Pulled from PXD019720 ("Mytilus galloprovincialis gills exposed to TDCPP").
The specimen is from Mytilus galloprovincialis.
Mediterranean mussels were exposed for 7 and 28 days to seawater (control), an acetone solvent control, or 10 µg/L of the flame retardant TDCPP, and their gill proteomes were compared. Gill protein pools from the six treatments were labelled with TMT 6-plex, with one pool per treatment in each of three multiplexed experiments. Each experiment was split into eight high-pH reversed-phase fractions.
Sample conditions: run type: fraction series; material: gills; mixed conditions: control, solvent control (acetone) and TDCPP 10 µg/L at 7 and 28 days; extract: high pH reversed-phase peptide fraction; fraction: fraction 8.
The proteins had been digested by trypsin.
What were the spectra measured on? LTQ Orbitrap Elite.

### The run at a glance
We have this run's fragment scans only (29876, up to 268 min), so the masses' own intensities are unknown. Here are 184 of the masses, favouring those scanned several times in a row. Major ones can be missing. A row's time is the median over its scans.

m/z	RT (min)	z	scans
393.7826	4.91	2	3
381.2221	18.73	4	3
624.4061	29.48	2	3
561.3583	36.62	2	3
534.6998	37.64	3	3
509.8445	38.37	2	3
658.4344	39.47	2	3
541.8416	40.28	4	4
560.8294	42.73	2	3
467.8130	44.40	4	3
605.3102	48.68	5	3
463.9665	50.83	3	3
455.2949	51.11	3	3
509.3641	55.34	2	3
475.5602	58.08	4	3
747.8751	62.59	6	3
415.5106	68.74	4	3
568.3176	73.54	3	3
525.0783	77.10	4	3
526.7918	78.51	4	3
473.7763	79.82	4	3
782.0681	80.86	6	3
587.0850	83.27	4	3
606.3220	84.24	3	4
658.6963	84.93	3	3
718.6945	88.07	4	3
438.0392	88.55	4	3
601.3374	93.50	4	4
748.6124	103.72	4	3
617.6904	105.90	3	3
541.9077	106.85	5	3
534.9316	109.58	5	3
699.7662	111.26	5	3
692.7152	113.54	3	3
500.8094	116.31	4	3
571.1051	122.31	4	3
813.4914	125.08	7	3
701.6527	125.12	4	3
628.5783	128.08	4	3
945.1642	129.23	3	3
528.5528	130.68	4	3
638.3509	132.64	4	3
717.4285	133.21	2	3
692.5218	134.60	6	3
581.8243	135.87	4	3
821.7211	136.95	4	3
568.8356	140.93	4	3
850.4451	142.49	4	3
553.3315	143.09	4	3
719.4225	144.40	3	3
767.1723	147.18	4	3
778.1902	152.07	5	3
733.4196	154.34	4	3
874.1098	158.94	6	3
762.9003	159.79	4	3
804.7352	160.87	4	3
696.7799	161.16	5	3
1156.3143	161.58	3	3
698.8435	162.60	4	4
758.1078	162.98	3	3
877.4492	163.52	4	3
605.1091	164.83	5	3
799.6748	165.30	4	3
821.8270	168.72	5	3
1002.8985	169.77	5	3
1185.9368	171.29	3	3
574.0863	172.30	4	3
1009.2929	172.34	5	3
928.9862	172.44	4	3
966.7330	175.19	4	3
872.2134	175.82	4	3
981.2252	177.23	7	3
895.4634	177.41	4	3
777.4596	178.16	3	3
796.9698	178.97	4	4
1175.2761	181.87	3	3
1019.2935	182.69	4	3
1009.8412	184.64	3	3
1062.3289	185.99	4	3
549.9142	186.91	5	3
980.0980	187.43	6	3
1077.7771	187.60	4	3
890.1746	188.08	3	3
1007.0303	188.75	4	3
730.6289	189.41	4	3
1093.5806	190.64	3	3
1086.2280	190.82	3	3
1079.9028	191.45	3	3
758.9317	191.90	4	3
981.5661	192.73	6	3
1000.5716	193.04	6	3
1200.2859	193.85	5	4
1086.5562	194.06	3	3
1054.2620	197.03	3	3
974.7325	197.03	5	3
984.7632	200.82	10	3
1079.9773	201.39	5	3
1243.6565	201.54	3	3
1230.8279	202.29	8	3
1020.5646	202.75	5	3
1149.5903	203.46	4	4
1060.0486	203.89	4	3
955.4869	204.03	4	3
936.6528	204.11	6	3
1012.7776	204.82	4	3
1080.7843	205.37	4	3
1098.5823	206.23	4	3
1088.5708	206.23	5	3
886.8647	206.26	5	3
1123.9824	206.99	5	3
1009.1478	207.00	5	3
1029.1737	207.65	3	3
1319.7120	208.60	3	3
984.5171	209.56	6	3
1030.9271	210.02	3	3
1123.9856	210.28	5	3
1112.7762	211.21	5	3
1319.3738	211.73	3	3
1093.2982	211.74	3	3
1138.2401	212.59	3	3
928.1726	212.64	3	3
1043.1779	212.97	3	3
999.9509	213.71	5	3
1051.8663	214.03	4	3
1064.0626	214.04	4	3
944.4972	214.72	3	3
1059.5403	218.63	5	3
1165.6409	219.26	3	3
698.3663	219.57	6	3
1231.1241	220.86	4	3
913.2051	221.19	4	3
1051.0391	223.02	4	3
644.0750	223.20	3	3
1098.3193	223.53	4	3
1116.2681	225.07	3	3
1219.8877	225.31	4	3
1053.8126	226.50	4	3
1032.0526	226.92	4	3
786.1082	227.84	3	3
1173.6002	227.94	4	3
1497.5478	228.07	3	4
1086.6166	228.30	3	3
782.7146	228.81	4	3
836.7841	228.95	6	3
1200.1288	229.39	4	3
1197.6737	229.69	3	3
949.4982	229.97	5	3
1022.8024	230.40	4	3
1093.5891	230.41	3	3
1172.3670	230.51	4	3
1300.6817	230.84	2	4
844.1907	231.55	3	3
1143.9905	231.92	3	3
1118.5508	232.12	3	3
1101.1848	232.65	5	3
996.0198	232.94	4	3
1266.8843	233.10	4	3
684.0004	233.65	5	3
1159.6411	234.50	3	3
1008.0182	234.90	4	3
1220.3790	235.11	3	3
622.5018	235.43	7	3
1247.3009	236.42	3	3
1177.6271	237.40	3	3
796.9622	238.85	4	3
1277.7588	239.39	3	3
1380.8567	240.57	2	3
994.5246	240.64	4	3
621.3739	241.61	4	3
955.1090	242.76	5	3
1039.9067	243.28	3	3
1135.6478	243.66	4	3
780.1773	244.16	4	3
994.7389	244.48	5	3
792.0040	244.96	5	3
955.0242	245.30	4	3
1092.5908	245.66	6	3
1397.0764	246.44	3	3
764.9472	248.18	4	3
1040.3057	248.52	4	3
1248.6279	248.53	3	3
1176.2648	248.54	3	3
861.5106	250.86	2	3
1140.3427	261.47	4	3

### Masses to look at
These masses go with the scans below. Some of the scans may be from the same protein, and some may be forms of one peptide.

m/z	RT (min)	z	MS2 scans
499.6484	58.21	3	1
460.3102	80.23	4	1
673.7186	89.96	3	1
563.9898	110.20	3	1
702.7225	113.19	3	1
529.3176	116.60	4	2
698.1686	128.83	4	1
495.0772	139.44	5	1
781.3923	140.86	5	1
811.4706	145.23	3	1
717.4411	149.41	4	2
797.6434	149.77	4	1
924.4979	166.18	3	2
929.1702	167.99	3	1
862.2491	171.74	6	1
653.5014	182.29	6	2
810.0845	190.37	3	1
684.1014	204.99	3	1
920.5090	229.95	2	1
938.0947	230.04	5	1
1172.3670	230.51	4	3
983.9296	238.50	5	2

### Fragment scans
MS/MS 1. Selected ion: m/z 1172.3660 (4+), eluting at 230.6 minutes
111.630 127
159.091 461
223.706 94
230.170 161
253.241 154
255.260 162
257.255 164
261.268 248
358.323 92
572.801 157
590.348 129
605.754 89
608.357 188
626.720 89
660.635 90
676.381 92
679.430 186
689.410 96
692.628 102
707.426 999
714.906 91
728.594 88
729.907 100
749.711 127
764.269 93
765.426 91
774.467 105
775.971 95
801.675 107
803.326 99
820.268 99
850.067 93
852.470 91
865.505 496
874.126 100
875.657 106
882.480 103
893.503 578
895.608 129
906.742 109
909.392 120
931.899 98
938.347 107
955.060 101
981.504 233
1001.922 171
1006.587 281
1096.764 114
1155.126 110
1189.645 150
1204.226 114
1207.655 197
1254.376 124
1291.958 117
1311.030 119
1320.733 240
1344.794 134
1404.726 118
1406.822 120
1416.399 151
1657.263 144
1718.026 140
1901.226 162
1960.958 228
What each peak is: 159.091 Imm-W | 230.170 cleaved tag | 590.348 b3-H2O | 608.357 b3 | 679.430 a4 | 689.410 b4-H2O | 707.426 b4 | 765.426 y7 | 852.470 y8 | 865.505 a5 | 893.503 b5 | 981.504 y9 | 1006.587 b6 | 1189.645 b9-H2O | 1207.655 b9 | 1320.733 b10 | 1960.958 y15
Rank 1: K[TMT6plex]YSVWIGGSILASLSTFQQMWISK[TMT6plex]QEYDESGPSIVHR
ID confidence: highly likely
Protein: Actin (MGAL_10B092169A, A0A8B6GYR0)

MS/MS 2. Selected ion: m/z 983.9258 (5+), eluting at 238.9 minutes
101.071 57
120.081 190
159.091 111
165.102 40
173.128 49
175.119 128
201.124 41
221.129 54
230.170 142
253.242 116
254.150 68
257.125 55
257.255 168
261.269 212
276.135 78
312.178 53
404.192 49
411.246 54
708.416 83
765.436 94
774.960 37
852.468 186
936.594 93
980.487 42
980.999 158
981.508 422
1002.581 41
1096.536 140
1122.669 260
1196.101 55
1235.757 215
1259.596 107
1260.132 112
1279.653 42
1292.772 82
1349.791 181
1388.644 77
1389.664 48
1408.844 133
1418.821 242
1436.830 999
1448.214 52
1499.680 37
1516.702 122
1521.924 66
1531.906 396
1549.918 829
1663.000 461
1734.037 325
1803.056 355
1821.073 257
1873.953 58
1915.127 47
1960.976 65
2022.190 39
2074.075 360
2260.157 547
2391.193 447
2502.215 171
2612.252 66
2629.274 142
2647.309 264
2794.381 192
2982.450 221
Compared with scan 1, this peptide measures about 229.16 Da heavier. Shared peaks include scan 1's y7, y8, y9 and y15. Moved by the same mass: scan 1's b4 to 936.594, b5 to 1122.669, b6 to 1235.757, b9 to 1436.830, b10 to 1549.918.
What each peak is: 101.071 Imm-Q | 120.081 Imm-F | 159.091 Imm-W | 173.128 int(SI-CO) | 175.119 y1 | 201.124 int(SI) | 230.170 cleaved tag | 257.125 int(QQ) | 276.135 int(FQ) | 312.178 y2 | 404.192 int(FQQ) | 411.246 y3 | 708.416 y6 | 765.436 y7 | 852.468 y8 | 936.594 b4 | 980.999 y15^2+ | 981.508 y9 | 1002.581 b15-NH3^2+ | 1096.536 y10 | 1122.669 b5 | 1196.101 y18^2+ | 1235.757 b6 | 1259.596 y11 | 1260.132 y19^2+ | 1292.772 b7 | 1349.791 b8 | 1388.644 y12 | 1408.844 a9 | 1418.821 b9-H2O | 1436.830 b9 | 1448.214 y22^2+ | 1499.680 y13-NH3 | 1516.702 y13 | 1521.924 a10 | 1531.906 b10-H2O | 1549.918 b10 | 1663.000 b11 | 1734.037 b12 | 1803.056 b13-H2O | 1821.073 b13 | 1873.953 y14 | 1960.976 y15 | 2074.075 y16 | 2260.157 y17 | 2391.193 y18 | 2502.215 y19-NH3 | 2647.309 y20 | 2794.381 y21 | 2982.450 y23
Rank 1: [TMT6plex]-K[TMT6plex]YSVWIGGSILASLSTFQQMWISK[TMT6plex]QEYDESGPSIVHR
ID confidence: almost certain
Protein: Actin (MGAL_10B092169A, A0A8B6GYR0)

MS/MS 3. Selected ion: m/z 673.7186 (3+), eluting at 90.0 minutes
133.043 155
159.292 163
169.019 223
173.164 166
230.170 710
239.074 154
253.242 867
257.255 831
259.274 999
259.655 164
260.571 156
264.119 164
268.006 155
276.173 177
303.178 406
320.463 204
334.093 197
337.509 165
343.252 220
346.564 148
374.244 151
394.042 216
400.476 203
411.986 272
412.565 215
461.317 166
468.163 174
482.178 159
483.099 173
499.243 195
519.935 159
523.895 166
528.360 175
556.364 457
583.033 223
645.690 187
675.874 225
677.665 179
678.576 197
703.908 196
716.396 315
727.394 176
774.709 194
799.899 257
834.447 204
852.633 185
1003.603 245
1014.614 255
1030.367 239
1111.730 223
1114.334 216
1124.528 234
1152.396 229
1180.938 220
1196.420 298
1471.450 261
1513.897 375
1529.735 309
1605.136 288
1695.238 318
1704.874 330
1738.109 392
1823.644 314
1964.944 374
What each peak is: 133.043 Imm-C(cam) | 230.170 cleaved tag | 303.178 y2 | 343.252 b1 | 556.364 b3 | 716.396 b4 | 1003.603 y6
Rank 1: [TMT6plex]-IVNC[Carbamidomethyl]AQTLTK[TMT6plex]EQR
ID confidence: about even
Protein: Cilia- and flagella-associated protein 45 (MGAL_10B036346, A0A8B6EZW6), if the peptide is right

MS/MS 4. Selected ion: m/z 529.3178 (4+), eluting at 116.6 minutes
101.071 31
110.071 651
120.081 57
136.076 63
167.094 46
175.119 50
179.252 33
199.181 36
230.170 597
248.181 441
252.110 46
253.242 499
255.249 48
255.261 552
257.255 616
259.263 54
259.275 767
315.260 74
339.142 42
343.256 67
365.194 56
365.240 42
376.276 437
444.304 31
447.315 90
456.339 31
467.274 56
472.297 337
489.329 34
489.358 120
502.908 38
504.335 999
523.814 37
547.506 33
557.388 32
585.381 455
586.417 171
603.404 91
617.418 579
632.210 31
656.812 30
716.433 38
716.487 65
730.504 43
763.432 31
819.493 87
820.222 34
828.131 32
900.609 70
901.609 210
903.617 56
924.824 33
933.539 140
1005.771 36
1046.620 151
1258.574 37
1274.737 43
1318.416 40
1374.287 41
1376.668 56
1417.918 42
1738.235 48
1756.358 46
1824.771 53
What each peak is: 110.071 Imm-H | 230.170 cleaved tag | 252.110 int(HN) | 315.260 a1 | 339.142 int(HNS) | 343.256 b1 | 365.194 int(HNL) | 376.276 y1 | 444.304 a2 | 447.315 y2 | 467.274 b6^2+ | 472.297 b2 | 504.335 y3 | 523.814 b7^2+ | 557.388 a3 | 585.381 b3 | 617.418 y4 | 730.504 y5 | 819.493 b5 | 933.539 b6 | 1046.620 b7
Rank 1: [TMT6plex]-IEIPHNLHNSIIGAK[TMT6plex]
ID confidence: almost certain
Protein: K Homology domain-containing protein (MGAL_10B007732, A0A8B6CAW3)

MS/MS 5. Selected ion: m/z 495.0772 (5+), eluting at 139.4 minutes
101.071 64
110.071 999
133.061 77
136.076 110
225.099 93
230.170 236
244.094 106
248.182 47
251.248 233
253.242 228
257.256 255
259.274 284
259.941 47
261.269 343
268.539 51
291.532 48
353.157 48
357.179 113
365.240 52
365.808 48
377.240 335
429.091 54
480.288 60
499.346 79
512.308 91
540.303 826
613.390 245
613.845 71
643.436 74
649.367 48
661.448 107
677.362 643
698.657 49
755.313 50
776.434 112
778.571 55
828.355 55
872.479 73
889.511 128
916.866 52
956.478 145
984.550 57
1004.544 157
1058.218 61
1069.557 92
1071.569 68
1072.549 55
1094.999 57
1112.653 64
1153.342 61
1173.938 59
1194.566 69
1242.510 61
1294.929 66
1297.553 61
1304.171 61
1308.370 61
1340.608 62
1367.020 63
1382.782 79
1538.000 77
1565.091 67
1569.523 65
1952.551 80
What each peak is: 101.071 Imm-Q | 110.071 Imm-H | 136.076 Imm-Y | 225.099 int(SH) | 230.170 cleaved tag | 244.094 int(DQ) | 357.179 int(LDQ) | 377.240 b1 | 512.308 a2 | 540.303 b2 | 613.845 y8^2+ | 649.367 a3 | 677.362 b3 | 776.434 b4 | 872.479 y5-NH3 | 889.511 b5 | 1004.544 b6
Rank 1: [TMT6plex]-FYHVLDQILSHENNK[TMT6plex]R
ID confidence: highly likely
Protein: TIR domain-containing protein (MGAL_10B008032, A0A8B6H6R1)

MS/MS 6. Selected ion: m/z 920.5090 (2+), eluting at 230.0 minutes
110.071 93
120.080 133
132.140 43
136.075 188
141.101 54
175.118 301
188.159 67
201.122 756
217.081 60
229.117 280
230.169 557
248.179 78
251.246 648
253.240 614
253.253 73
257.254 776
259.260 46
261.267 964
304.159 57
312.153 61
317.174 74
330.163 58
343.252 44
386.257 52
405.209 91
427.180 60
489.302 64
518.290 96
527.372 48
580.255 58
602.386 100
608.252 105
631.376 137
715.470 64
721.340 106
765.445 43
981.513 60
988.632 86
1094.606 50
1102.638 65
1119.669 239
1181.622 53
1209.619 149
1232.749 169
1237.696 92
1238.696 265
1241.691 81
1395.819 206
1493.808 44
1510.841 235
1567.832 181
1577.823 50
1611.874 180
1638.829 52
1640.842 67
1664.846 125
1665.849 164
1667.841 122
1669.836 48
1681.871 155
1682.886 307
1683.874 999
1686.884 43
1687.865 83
What each peak is: 136.075 Imm-Y | 175.118 y1 | 201.122 a2 | 229.117 b2 | 230.169 cleaved tag | 304.159 y2 | 312.153 b3-H2O | 330.163 b3 | 405.209 y3 | 427.180 b4-H2O | 518.290 y4 | 580.255 a5 | 602.386 int(LMK[TMT6plex]) | 608.252 b5 | 631.376 y5 | 715.470 int(LMK[TMT6plex]I) | 721.340 b6 | 765.445 int(YLMK[TMT6plex]) | 988.632 y6 | 1102.638 y7-NH3 | 1119.669 y7 | 1209.619 b8 | 1232.749 y8 | 1395.819 y9 | 1493.808 y10-NH3 | 1510.841 y10 | 1611.874 y11
Rank 1: DLTDYLMK[TMT6plex]ILTER
ID confidence: almost certain
Protein: Actin (MGAL_10B092169A, A0A8B6GYR0)

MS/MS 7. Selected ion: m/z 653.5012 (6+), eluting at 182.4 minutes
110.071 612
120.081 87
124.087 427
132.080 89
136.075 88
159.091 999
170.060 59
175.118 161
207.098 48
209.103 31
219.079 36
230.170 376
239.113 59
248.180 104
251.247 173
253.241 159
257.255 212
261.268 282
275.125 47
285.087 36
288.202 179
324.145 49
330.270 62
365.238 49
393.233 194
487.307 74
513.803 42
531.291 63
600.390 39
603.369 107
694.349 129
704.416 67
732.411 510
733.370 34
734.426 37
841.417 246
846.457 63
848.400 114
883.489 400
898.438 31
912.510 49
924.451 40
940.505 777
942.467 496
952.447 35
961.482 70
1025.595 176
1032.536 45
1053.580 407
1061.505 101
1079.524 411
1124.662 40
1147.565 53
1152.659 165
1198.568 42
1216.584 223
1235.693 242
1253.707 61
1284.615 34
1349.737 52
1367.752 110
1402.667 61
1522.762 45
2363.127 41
What each peak is: no ion series assigned
Rank 1: none found

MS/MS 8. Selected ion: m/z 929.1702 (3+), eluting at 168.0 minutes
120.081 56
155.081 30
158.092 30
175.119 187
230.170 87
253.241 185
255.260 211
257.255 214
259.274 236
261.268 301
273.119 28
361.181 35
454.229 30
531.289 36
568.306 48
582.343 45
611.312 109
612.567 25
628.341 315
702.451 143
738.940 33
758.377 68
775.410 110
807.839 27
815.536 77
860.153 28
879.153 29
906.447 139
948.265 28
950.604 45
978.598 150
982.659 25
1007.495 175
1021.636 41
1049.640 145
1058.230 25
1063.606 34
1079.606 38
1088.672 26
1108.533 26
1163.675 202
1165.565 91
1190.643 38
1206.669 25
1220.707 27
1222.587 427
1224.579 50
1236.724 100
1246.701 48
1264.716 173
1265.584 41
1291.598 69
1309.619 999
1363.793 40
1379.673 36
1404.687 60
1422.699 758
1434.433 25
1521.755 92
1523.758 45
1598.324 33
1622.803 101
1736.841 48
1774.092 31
What each peak is: 120.081 Imm-F | 155.081 int(PG) | 158.092 y1-NH3 | 175.119 y1 | 230.170 cleaved tag | 273.119 y2-NH3 | 361.181 y3 | 454.229 int(PGIAD) | 531.289 y5 | 582.343 b6^2+ | 611.312 y6-NH3 | 628.341 y6 | 702.451 b2 | 738.940 b9^2+ | 758.377 y7-NH3 | 775.410 y7 | 815.536 b3 | 906.447 y8 | 950.604 a4 | 978.598 b4 | 1007.495 y9 | 1021.636 a5 | 1049.640 b5 | 1108.533 y10 | 1163.675 b6 | 1165.565 y11 | 1222.587 y12 | 1236.724 a7 | 1246.701 b7-H2O | 1264.716 b7 | 1291.598 y13-H2O | 1309.619 y13 | 1363.793 b8 | 1404.687 y14-H2O | 1422.699 y14 | 1521.755 y15 | 1622.803 y16 | 1736.841 y17
Rank 1: [TMT6plex]-K[TMT6plex]DLYANTVLSGGTTMFPGIADR
ID confidence: almost certain
Protein: a variant or close relative of Actin (MGAL_10B092169A, A0A8B6GYR0)

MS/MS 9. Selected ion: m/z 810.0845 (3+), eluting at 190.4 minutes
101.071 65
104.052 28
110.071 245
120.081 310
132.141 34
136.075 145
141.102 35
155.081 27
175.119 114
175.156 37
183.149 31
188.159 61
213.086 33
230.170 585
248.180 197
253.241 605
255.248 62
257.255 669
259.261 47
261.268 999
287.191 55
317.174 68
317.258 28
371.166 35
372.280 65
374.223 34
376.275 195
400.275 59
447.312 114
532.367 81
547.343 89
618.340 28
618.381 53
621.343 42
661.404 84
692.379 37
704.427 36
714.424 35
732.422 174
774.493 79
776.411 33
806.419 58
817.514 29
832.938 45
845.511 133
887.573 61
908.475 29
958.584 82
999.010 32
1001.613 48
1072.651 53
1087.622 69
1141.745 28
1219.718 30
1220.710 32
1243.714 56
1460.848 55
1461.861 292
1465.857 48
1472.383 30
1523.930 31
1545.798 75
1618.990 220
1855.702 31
Relative to scan 8, this peptide measures about 357.26 Da lighter. The peaks in common include scan 8's y1. Moved by the same mass: that scan's b4 to 621.343 (b3 here), b5 to 692.379 (b4 here), b6 to 806.419 (b5 here).
What each peak is: 104.052 Imm-M | 120.081 Imm-F | 136.075 Imm-Y | 175.119 y1 | 230.170 cleaved tag | 621.343 b3 | 692.379 b4 | 806.419 b5
Rank 1: [TMT6plex]-DLYANTVLSGGTTMFPGIADR
ID confidence: about even
Protein: a variant or close relative of Actin (MGAL_10B092169A, A0A8B6GYR0), if the peptide is right

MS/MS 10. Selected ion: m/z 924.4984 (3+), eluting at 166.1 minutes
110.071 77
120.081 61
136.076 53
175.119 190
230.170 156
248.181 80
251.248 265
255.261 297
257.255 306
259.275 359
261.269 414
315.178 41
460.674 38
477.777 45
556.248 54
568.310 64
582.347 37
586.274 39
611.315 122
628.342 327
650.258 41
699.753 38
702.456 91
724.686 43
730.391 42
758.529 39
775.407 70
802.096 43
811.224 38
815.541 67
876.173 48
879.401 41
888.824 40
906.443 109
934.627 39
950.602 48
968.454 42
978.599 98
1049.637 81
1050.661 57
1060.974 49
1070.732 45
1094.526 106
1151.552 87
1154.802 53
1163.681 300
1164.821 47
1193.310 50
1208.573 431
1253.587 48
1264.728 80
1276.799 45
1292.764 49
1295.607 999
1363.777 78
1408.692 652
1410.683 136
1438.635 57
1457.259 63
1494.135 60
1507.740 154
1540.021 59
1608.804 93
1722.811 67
What each peak is: 120.081 Imm-F | 136.076 Imm-Y | 175.119 y1 | 230.170 cleaved tag | 582.347 b6^2+ | 611.315 y6-NH3 | 628.342 y6 | 702.456 b2 | 775.407 y7 | 815.541 b3 | 906.443 y8 | 950.602 a4 | 978.599 b4 | 1049.637 b5 | 1094.526 y10 | 1151.552 y11 | 1163.681 b6 | 1208.573 y12 | 1264.728 b7 | 1295.607 y13 | 1363.777 b8 | 1408.692 y14 | 1507.740 y15 | 1608.804 y16
Rank 1: [TMT6plex]-K[TMT6plex]DLYANTVLSGGSTMFPGIADR
ID confidence: almost certain
Protein: a variant or close relative of Actin (MGAL_10B092169A, A0A8B6GYR0)

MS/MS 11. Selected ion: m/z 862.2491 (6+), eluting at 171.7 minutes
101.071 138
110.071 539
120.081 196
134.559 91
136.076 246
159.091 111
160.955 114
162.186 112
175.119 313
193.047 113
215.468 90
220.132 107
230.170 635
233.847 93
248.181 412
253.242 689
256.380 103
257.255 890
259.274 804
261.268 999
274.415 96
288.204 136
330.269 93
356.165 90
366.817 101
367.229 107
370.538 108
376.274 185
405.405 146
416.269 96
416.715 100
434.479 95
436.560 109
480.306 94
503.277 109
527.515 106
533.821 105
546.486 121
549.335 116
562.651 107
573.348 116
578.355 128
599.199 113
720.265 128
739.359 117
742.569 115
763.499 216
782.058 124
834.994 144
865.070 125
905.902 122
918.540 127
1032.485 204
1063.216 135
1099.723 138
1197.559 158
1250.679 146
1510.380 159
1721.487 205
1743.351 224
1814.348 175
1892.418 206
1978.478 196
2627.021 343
What each peak is: no ion series assigned
Rank 1: no confident match

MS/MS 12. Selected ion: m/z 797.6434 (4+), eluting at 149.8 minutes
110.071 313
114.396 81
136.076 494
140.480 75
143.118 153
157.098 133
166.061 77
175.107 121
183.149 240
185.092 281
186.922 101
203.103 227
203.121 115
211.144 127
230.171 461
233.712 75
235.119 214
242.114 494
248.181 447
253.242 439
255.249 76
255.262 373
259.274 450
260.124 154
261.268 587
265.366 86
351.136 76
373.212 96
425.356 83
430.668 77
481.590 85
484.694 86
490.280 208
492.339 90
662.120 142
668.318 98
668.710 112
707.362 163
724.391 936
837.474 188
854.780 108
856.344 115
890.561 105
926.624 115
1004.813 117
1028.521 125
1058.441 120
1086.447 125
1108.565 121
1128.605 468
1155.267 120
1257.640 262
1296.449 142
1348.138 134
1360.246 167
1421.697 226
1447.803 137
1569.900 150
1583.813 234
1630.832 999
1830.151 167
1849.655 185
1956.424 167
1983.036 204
What each peak is: 110.071 Imm-H | 136.076 Imm-Y | 175.107 a2 | 185.092 b2-H2O | 203.103 b2 | 242.114 b3-H2O | 260.124 b3 | 373.212 b4 | 490.280 y4 | 707.362 y6-NH3 | 724.391 y6 | 837.474 y7 | 1128.605 y10 | 1257.640 y11 | 1630.832 y14
Rank 1: TTGIVMDSGDGVSHTVPIYEGYALPHAIMR
ID confidence: highly likely
Protein: a variant or close relative of Actin (MGAL_10B092169A, A0A8B6GYR0)

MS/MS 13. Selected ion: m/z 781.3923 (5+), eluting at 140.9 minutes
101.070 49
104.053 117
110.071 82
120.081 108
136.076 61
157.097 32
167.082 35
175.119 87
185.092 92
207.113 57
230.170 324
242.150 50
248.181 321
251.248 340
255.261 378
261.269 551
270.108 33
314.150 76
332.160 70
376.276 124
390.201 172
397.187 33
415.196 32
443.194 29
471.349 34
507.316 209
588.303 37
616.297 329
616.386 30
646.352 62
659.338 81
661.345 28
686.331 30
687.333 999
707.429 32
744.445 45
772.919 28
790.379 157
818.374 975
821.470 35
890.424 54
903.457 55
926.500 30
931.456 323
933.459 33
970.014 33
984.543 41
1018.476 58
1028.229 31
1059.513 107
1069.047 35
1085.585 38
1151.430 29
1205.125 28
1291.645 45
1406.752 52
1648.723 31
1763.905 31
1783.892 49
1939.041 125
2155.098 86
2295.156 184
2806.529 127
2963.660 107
What each peak is: 101.070 Imm-Q | 104.053 Imm-M | 110.071 Imm-H | 120.081 Imm-F | 136.076 Imm-Y | 230.170 cleaved tag | 376.276 y1 | 507.316 y2 | 707.429 y4 | 772.919 b11^2+ | 821.470 y5 | 984.543 y6 | 1085.585 y7 | 1763.905 y14-NH3
Rank 1: [TMT6plex]-FRC[Carbamidomethyl]P[Oxidation]EALLQPSFLGMESAGIHETTYNSIMK[TMT6plex] with an M+1 precursor
ID confidence: less likely
Runners-up: [TMT6plex]-FRC[Carbamidomethyl]PEALLQP[Oxidation]SFLGMESAGIHETTYNSIMK[TMT6plex] with an M+1 precursor (less likely); [TMT6plex]-FRC[Carbamidomethyl]PEALLQPSFLGM[Oxidation]ESAGIHETTYNSIMK[TMT6plex] with an M+1 precursor (less likely); [TMT6plex]-FRC[Carbamidomethyl]PEALLQ[Deamidated]PSFLGM[Oxidation]ESAGIHETTYNSIMK[TMT6plex] (less likely)
Protein: a variant or close relative of Actin (MGAL_10B092169A, A0A8B6GYR0), if the peptide is right

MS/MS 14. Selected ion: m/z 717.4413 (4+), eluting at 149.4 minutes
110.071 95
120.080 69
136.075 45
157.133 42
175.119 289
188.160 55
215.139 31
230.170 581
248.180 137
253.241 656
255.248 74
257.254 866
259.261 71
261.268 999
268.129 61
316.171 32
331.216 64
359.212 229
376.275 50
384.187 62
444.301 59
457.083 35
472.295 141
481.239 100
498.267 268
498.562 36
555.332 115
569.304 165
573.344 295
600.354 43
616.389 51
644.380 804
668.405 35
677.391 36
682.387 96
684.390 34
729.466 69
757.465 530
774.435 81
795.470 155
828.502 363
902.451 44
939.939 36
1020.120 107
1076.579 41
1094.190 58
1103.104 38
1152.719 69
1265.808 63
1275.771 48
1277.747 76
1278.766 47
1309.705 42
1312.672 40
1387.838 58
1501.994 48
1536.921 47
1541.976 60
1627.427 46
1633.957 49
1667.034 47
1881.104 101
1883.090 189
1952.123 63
What each peak is: 175.119 y1 | 215.139 int(IT) | 230.170 cleaved tag | 331.216 a1 | 359.212 b1 | 384.187 y3-NH3 | 444.301 a2 | 472.295 b2 | 481.239 y4-NH3 | 498.267 y4 | 555.332 b3-H2O | 569.304 y5 | 573.344 b3 | 616.389 a4 | 644.380 b4 | 682.387 y6 | 729.466 a5 | 757.465 b5 | 774.435 int(PSTMK[TMT6plex]) | 795.470 y7 | 828.502 b6 | 1020.120 y14^2+ | 1152.719 y8 | 1265.808 y9
Rank 1: [TMT6plex]-EITALAPSTMK[TMT6plex]IK[TMT6plex]IIAPPER
ID confidence: almost certain
Protein: Actin (MGAL_10B092169A, A0A8B6GYR0)

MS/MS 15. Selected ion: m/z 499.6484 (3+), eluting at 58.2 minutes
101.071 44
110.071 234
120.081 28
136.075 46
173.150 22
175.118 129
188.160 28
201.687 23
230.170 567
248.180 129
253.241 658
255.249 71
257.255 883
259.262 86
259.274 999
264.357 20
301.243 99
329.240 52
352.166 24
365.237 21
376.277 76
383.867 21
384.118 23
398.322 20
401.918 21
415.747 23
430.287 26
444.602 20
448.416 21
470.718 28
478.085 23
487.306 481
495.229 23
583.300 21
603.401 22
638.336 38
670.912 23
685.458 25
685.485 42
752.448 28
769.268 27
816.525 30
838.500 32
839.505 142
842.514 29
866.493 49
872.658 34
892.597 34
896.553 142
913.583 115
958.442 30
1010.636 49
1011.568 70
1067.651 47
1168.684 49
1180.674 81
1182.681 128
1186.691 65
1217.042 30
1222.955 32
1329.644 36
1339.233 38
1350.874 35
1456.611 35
What each peak is: 175.118 y1 | 230.170 cleaved tag | 301.243 a1 | 329.240 b1 | 430.287 b2 | 487.306 b3 | 752.448 b6 | 816.525 y5 | 838.500 a7 | 866.493 b7 | 896.553 y6-NH3 | 913.583 y6 | 1010.636 y7 | 1067.651 y8 | 1168.684 y9
Rank 1: [TMT6plex]-VTGPPANVK[TMT6plex]R
ID confidence: almost certain
Protein: K Homology domain-containing protein (MGAL_10B007732, A0A8B6CAW3)

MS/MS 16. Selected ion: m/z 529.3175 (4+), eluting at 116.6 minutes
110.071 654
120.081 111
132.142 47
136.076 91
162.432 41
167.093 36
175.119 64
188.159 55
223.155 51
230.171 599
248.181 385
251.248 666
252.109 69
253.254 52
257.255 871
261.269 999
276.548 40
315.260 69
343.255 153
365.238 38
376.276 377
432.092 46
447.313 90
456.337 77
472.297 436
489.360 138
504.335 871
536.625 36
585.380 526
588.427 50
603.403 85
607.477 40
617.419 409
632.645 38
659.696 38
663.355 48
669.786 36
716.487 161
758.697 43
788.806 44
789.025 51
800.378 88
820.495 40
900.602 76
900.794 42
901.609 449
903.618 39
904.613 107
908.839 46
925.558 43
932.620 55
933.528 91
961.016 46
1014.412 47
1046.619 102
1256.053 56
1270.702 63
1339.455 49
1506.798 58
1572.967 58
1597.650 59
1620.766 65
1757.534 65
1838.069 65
Same precursor as scan 4 and at about the same time. The peaks in common include that scan's b2, b3, b6, b7, y1, y2, y3 and y4.
What each peak is: 110.071 Imm-H | 230.171 cleaved tag | 315.260 a1 | 343.255 b1 | 376.276 y1 | 447.313 y2 | 472.297 b2 | 504.335 y3 | 585.380 b3 | 617.419 y4 | 933.528 b6 | 1046.619 b7
Rank 1: [TMT6plex]-IEIPHNLHNSIIGAK[TMT6plex]
ID confidence: almost certain
Protein: K Homology domain-containing protein (MGAL_10B007732, A0A8B6CAW3)

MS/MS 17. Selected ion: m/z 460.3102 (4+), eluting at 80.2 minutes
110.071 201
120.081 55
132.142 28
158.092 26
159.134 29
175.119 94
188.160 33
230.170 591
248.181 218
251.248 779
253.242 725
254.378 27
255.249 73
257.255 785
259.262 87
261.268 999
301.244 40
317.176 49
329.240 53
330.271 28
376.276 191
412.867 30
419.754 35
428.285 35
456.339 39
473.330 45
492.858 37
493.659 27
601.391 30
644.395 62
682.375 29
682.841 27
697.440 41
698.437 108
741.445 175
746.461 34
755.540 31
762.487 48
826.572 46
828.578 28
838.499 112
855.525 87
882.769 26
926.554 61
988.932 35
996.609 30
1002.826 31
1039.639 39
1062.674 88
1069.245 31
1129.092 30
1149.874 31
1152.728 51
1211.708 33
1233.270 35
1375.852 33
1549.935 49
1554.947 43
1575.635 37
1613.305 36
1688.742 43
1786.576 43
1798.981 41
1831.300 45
What each peak is: 230.170 cleaved tag | 301.244 a1 | 329.240 b1 | 376.276 y1 | 419.754 y5-NH3^2+ | 644.395 y3-NH3 | 741.445 y4-NH3 | 838.499 y5-NH3 | 855.525 y5 | 926.554 y6 | 1039.639 y7 | 1152.728 y8
Rank 1: [TMT6plex]-VK[TMT6plex]IIAPPERK[TMT6plex]
ID confidence: highly likely
Protein: a variant or close relative of Actin (MGAL_10B092169A, A0A8B6GYR0)

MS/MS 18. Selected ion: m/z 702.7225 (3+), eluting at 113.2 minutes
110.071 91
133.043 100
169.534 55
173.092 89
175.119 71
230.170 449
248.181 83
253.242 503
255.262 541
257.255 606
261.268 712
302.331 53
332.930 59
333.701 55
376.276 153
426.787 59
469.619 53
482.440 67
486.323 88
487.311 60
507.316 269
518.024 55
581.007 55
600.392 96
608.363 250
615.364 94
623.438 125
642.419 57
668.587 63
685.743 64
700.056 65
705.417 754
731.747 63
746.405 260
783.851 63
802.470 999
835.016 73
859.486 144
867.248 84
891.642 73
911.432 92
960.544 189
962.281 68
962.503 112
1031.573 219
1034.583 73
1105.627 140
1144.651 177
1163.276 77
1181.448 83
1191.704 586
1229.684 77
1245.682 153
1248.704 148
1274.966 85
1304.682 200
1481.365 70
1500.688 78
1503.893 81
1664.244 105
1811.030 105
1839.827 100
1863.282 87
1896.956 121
What each peak is: 133.043 Imm-C(cam) | 230.170 cleaved tag | 376.276 y1 | 507.316 y2 | 600.392 int(K[TMT6plex]EI) | 608.363 y3 | 615.364 int(QK[TMT6plex]E) | 705.417 y4 | 746.405 b4 | 802.470 y5 | 859.486 b5 | 960.544 b6 | 962.503 y6 | 1031.573 b7 | 1144.651 b8 | 1304.682 b9
Rank 1: MQK[TMT6plex]EITALC[Carbamidomethyl]PPTMK[TMT6plex]
ID confidence: almost certain
Protein: a variant or close relative of Actin (MGAL_10B092169A, A0A8B6GYR0)

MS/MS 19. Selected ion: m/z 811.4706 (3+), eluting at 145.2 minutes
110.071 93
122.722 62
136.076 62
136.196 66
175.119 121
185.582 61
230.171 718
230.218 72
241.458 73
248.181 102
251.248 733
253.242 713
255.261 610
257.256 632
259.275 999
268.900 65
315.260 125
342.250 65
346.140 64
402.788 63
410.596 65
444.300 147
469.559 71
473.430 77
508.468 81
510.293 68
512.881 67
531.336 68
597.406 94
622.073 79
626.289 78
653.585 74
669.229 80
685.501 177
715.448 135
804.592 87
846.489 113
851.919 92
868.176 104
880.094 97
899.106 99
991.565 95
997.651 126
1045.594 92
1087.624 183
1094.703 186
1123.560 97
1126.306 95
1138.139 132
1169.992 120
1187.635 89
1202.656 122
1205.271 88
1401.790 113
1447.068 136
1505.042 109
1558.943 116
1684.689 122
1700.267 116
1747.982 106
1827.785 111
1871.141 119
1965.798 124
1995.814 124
What each peak is: 175.119 y1 | 230.171 cleaved tag | 315.260 a1 | 444.300 b2 | 531.336 b3 | 715.448 y6 | 846.489 y7 | 1087.624 y9 | 1202.656 y10
Rank 1: [TMT6plex]-LTSPTGSK[TMT6plex]DLQMVNITLR
ID confidence: highly likely
Protein: Prohibitin (MGAL_10B003470, A0A8B6BJW5)

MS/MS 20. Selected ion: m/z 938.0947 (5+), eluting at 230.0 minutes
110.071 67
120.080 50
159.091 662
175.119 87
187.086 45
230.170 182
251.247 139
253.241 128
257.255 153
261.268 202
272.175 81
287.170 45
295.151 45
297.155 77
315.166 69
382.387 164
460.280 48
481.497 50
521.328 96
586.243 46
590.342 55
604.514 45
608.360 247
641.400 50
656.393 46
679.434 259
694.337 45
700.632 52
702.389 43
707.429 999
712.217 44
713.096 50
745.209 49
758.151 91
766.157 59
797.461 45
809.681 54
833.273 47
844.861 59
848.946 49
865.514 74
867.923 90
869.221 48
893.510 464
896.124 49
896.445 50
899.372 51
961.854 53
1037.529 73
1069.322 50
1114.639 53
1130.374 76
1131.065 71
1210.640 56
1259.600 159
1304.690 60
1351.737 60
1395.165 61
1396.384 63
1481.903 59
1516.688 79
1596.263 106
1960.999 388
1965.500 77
Same neutral mass as scan 1, at another charge. The peaks in common include that scan's b3, b4, b5 and y15.
What each peak is: 110.071 Imm-H | 120.080 Imm-F | 159.091 Imm-W | 175.119 y1 | 230.170 cleaved tag | 295.151 y2-NH3 | 315.166 int(IGGS) | 521.328 b2 | 590.342 b3-H2O | 608.360 b3 | 679.434 a4 | 707.429 b4 | 865.514 a5 | 893.510 b5 | 1037.529 y16^2+ | 1259.600 y11 | 1516.688 y13 | 1960.999 y15
Rank 1: K[TMT6plex]YSVWIGGSILASLSTFQQMWISK[TMT6plex]QEYDESGPSIVHR
ID confidence: more likely than not
Runners-up: [TMT6plex]-KYSVWIGGSILASLSTFQQMWISK[TMT6plex]QEYDESGPSIVHR (less likely)
Protein: Actin (MGAL_10B092169A, A0A8B6GYR0)

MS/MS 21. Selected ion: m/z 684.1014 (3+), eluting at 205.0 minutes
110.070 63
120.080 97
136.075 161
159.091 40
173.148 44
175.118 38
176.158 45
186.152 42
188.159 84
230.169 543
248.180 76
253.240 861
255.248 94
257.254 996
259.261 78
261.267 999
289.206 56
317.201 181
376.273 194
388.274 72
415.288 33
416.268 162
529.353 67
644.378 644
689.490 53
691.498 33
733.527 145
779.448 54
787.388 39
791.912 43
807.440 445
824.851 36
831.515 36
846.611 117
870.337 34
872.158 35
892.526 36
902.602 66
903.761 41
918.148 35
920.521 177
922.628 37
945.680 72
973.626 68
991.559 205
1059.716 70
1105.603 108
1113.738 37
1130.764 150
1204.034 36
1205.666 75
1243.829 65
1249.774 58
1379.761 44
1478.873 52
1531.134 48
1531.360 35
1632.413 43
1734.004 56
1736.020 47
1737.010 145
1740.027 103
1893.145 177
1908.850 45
What each peak is: 136.075 Imm-Y | 230.169 cleaved tag | 289.206 a1 | 317.201 b1 | 376.273 y1 | 388.274 a2 | 416.268 b2 | 529.353 b3 | 644.378 b4 | 733.527 y2 | 779.448 a5 | 807.440 b5 | 846.611 y3 | 892.526 a6 | 920.521 b6 | 945.680 y4 | 991.559 b7 | 1059.716 y5 | 1105.603 b8 | 1113.738 y6-NH3 | 1130.764 y6
Rank 1: [TMT6plex]-SVLDYLANVLK[TMT6plex]K[TMT6plex]
ID confidence: almost certain
Protein: B3/B4 tRNA-binding domain-containing protein (MGAL_10B056785, A0A8B6ELQ2)

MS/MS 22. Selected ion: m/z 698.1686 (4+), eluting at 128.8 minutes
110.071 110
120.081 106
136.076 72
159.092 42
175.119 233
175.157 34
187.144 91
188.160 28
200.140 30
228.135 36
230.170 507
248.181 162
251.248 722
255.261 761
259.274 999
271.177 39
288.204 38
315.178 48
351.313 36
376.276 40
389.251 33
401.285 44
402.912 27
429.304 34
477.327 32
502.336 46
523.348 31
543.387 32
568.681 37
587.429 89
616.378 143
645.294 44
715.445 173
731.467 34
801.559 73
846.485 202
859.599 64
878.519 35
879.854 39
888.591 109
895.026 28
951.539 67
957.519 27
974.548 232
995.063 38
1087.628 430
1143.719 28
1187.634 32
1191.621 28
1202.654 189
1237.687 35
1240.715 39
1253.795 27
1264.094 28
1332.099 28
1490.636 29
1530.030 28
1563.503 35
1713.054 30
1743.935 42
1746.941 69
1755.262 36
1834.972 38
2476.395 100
Relative to scan 19, this peptide measures about 357.26 Da heavier. Shared peaks include scan 19's y1, y6, y7, y9 and y10. Shifted by that mass: that scan's b2 to 801.559 (b3 here), b3 to 888.591 (b4 here).
What each peak is: 175.119 y1 | 230.170 cleaved tag | 271.177 y2-NH3 | 288.204 y2 | 389.251 y3 | 401.285 b3^2+ | 502.336 y4 | 587.429 b1 | 616.378 y5 | 715.445 y6 | 801.559 b3 | 846.485 y7 | 888.591 b4 | 951.539 y15^2+ | 957.519 y8-NH3 | 974.548 y8 | 995.063 y16^2+ | 1087.628 y9 | 1143.719 b7 | 1202.654 y10
Rank 1: [TMT6plex]-K[TMT6plex]LTSPTGSK[TMT6plex]DLQMVNITLR
ID confidence: almost certain
Protein: Prohibitin (MGAL_10B003470, A0A8B6BJW5)

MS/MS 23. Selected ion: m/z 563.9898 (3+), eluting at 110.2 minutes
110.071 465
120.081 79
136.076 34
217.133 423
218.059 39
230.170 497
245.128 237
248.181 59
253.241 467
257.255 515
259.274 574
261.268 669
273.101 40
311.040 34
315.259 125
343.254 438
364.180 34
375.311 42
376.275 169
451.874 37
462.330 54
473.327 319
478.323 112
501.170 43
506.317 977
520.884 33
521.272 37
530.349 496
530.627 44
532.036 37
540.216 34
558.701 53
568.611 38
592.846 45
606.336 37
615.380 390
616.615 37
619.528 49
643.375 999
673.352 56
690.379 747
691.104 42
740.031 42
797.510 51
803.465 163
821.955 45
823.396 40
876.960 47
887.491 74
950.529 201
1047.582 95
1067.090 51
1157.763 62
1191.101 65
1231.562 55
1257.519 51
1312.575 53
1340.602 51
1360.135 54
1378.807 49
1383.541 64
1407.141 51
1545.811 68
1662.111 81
What each peak is: 110.071 Imm-H | 120.081 Imm-F | 136.076 Imm-Y | 217.133 int(PF-CO) | 218.059 int(C[Carbamidomethyl]G) | 230.170 cleaved tag | 245.128 int(PF) | 315.259 a1 | 343.254 b1 | 376.275 y1 | 473.327 y2 | 478.323 a2 | 506.317 b2 | 530.349 y3 | 615.380 a3 | 643.375 b3 | 673.352 y4-NH3 | 690.379 y4 | 803.465 y5 | 887.491 b5 | 950.529 y6 | 1047.582 y7
Rank 1: [TMT6plex]-IYHPFIC[Carbamidomethyl]GPK[TMT6plex]
ID confidence: almost certain
Protein: K Homology domain-containing protein (MGAL_10B007732, A0A8B6CAW3)

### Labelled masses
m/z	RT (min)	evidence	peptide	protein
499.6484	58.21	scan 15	[TMT6plex]-VTGPPANVK[TMT6plex]R	K Homology domain-containing protein (A0A8B6CAW3)
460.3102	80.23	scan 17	[TMT6plex]-VK[TMT6plex]IIAPPERK[TMT6plex]	a variant or close relative of Actin (A0A8B6GYR0)
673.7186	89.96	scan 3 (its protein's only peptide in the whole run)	[TMT6plex]-IVNC[Carbamidomethyl]AQTLTK[TMT6plex]EQR (only a guess)	Cilia- and flagella-associated protein 45 (A0A8B6EZW6), if the peptide is right (rests on one peptide)
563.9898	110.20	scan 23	[TMT6plex]-IYHPFIC[Carbamidomethyl]GPK[TMT6plex]	K Homology domain-containing protein (A0A8B6CAW3)
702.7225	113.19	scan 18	MQK[TMT6plex]EITALC[Carbamidomethyl]PPTMK[TMT6plex]	a variant or close relative of Actin (A0A8B6GYR0)
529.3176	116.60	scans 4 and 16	[TMT6plex]-IEIPHNLHNSIIGAK[TMT6plex]	K Homology domain-containing protein (A0A8B6CAW3)
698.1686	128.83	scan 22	[TMT6plex]-K[TMT6plex]LTSPTGSK[TMT6plex]DLQMVNITLR	Prohibitin (A0A8B6BJW5)
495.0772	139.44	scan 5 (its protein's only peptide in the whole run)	[TMT6plex]-FYHVLDQILSHENNK[TMT6plex]R	TIR domain-containing protein (A0A8B6H6R1) (rests on one peptide)
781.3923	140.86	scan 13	[TMT6plex]-FRC[Carbamidomethyl]P[Oxidation]EALLQPSFLGMESAGIHETTYNSIMK[TMT6plex] with an M+1 precursor (only a guess)	a variant or close relative of Actin (A0A8B6GYR0), if the peptide is right
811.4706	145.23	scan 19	[TMT6plex]-LTSPTGSK[TMT6plex]DLQMVNITLR	Prohibitin (A0A8B6BJW5)
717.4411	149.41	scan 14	[TMT6plex]-EITALAPSTMK[TMT6plex]IK[TMT6plex]IIAPPER	Actin (A0A8B6GYR0)
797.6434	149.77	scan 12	TTGIVMDSGDGVSHTVPIYEGYALPHAIMR	a variant or close relative of Actin (A0A8B6GYR0)
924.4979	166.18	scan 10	[TMT6plex]-K[TMT6plex]DLYANTVLSGGSTMFPGIADR	a variant or close relative of Actin (A0A8B6GYR0)
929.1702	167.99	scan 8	[TMT6plex]-K[TMT6plex]DLYANTVLSGGTTMFPGIADR	a variant or close relative of Actin (A0A8B6GYR0)
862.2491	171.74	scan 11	unknown	-
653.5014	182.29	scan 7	unknown	-
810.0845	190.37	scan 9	[TMT6plex]-DLYANTVLSGGTTMFPGIADR (uncertain)	a variant or close relative of Actin (A0A8B6GYR0), if the peptide is right
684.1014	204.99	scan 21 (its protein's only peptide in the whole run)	[TMT6plex]-SVLDYLANVLK[TMT6plex]K[TMT6plex]	B3/B4 tRNA-binding domain-containing protein (A0A8B6ELQ2) (rests on one peptide)
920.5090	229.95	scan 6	DLTDYLMK[TMT6plex]ILTER	Actin (A0A8B6GYR0)
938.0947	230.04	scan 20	K[TMT6plex]YSVWIGGSILASLSTFQQMWISK[TMT6plex]QEYDESGPSIVHR (site uncertain)	Actin (A0A8B6GYR0)
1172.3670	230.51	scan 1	K[TMT6plex]YSVWIGGSILASLSTFQQMWISK[TMT6plex]QEYDESGPSIVHR	Actin (A0A8B6GYR0)
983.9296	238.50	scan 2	[TMT6plex]-K[TMT6plex]YSVWIGGSILASLSTFQQMWISK[TMT6plex]QEYDESGPSIVHR	Actin (A0A8B6GYR0)

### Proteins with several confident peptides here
- Scans 1, 2, 6, 8, 10, 12, 14, 17, 18 and 20: 8 peptides of Actin (MGAL_10B092169A, A0A8B6GYR0) or of its close relatives. Scans 9 and 13 may belong here too.
- Scans 4, 15, 16 and 23: 3 peptides of K Homology domain-containing protein (MGAL_10B007732, A0A8B6CAW3). These scans cover residues 222-231, 648-662 and 1018-1027 of its 1268 residues.
- Scans 19 and 22: 2 peptides of Prohibitin (MGAL_10B003470, A0A8B6BJW5). These scans cover residues 89-107 of its 245 residues.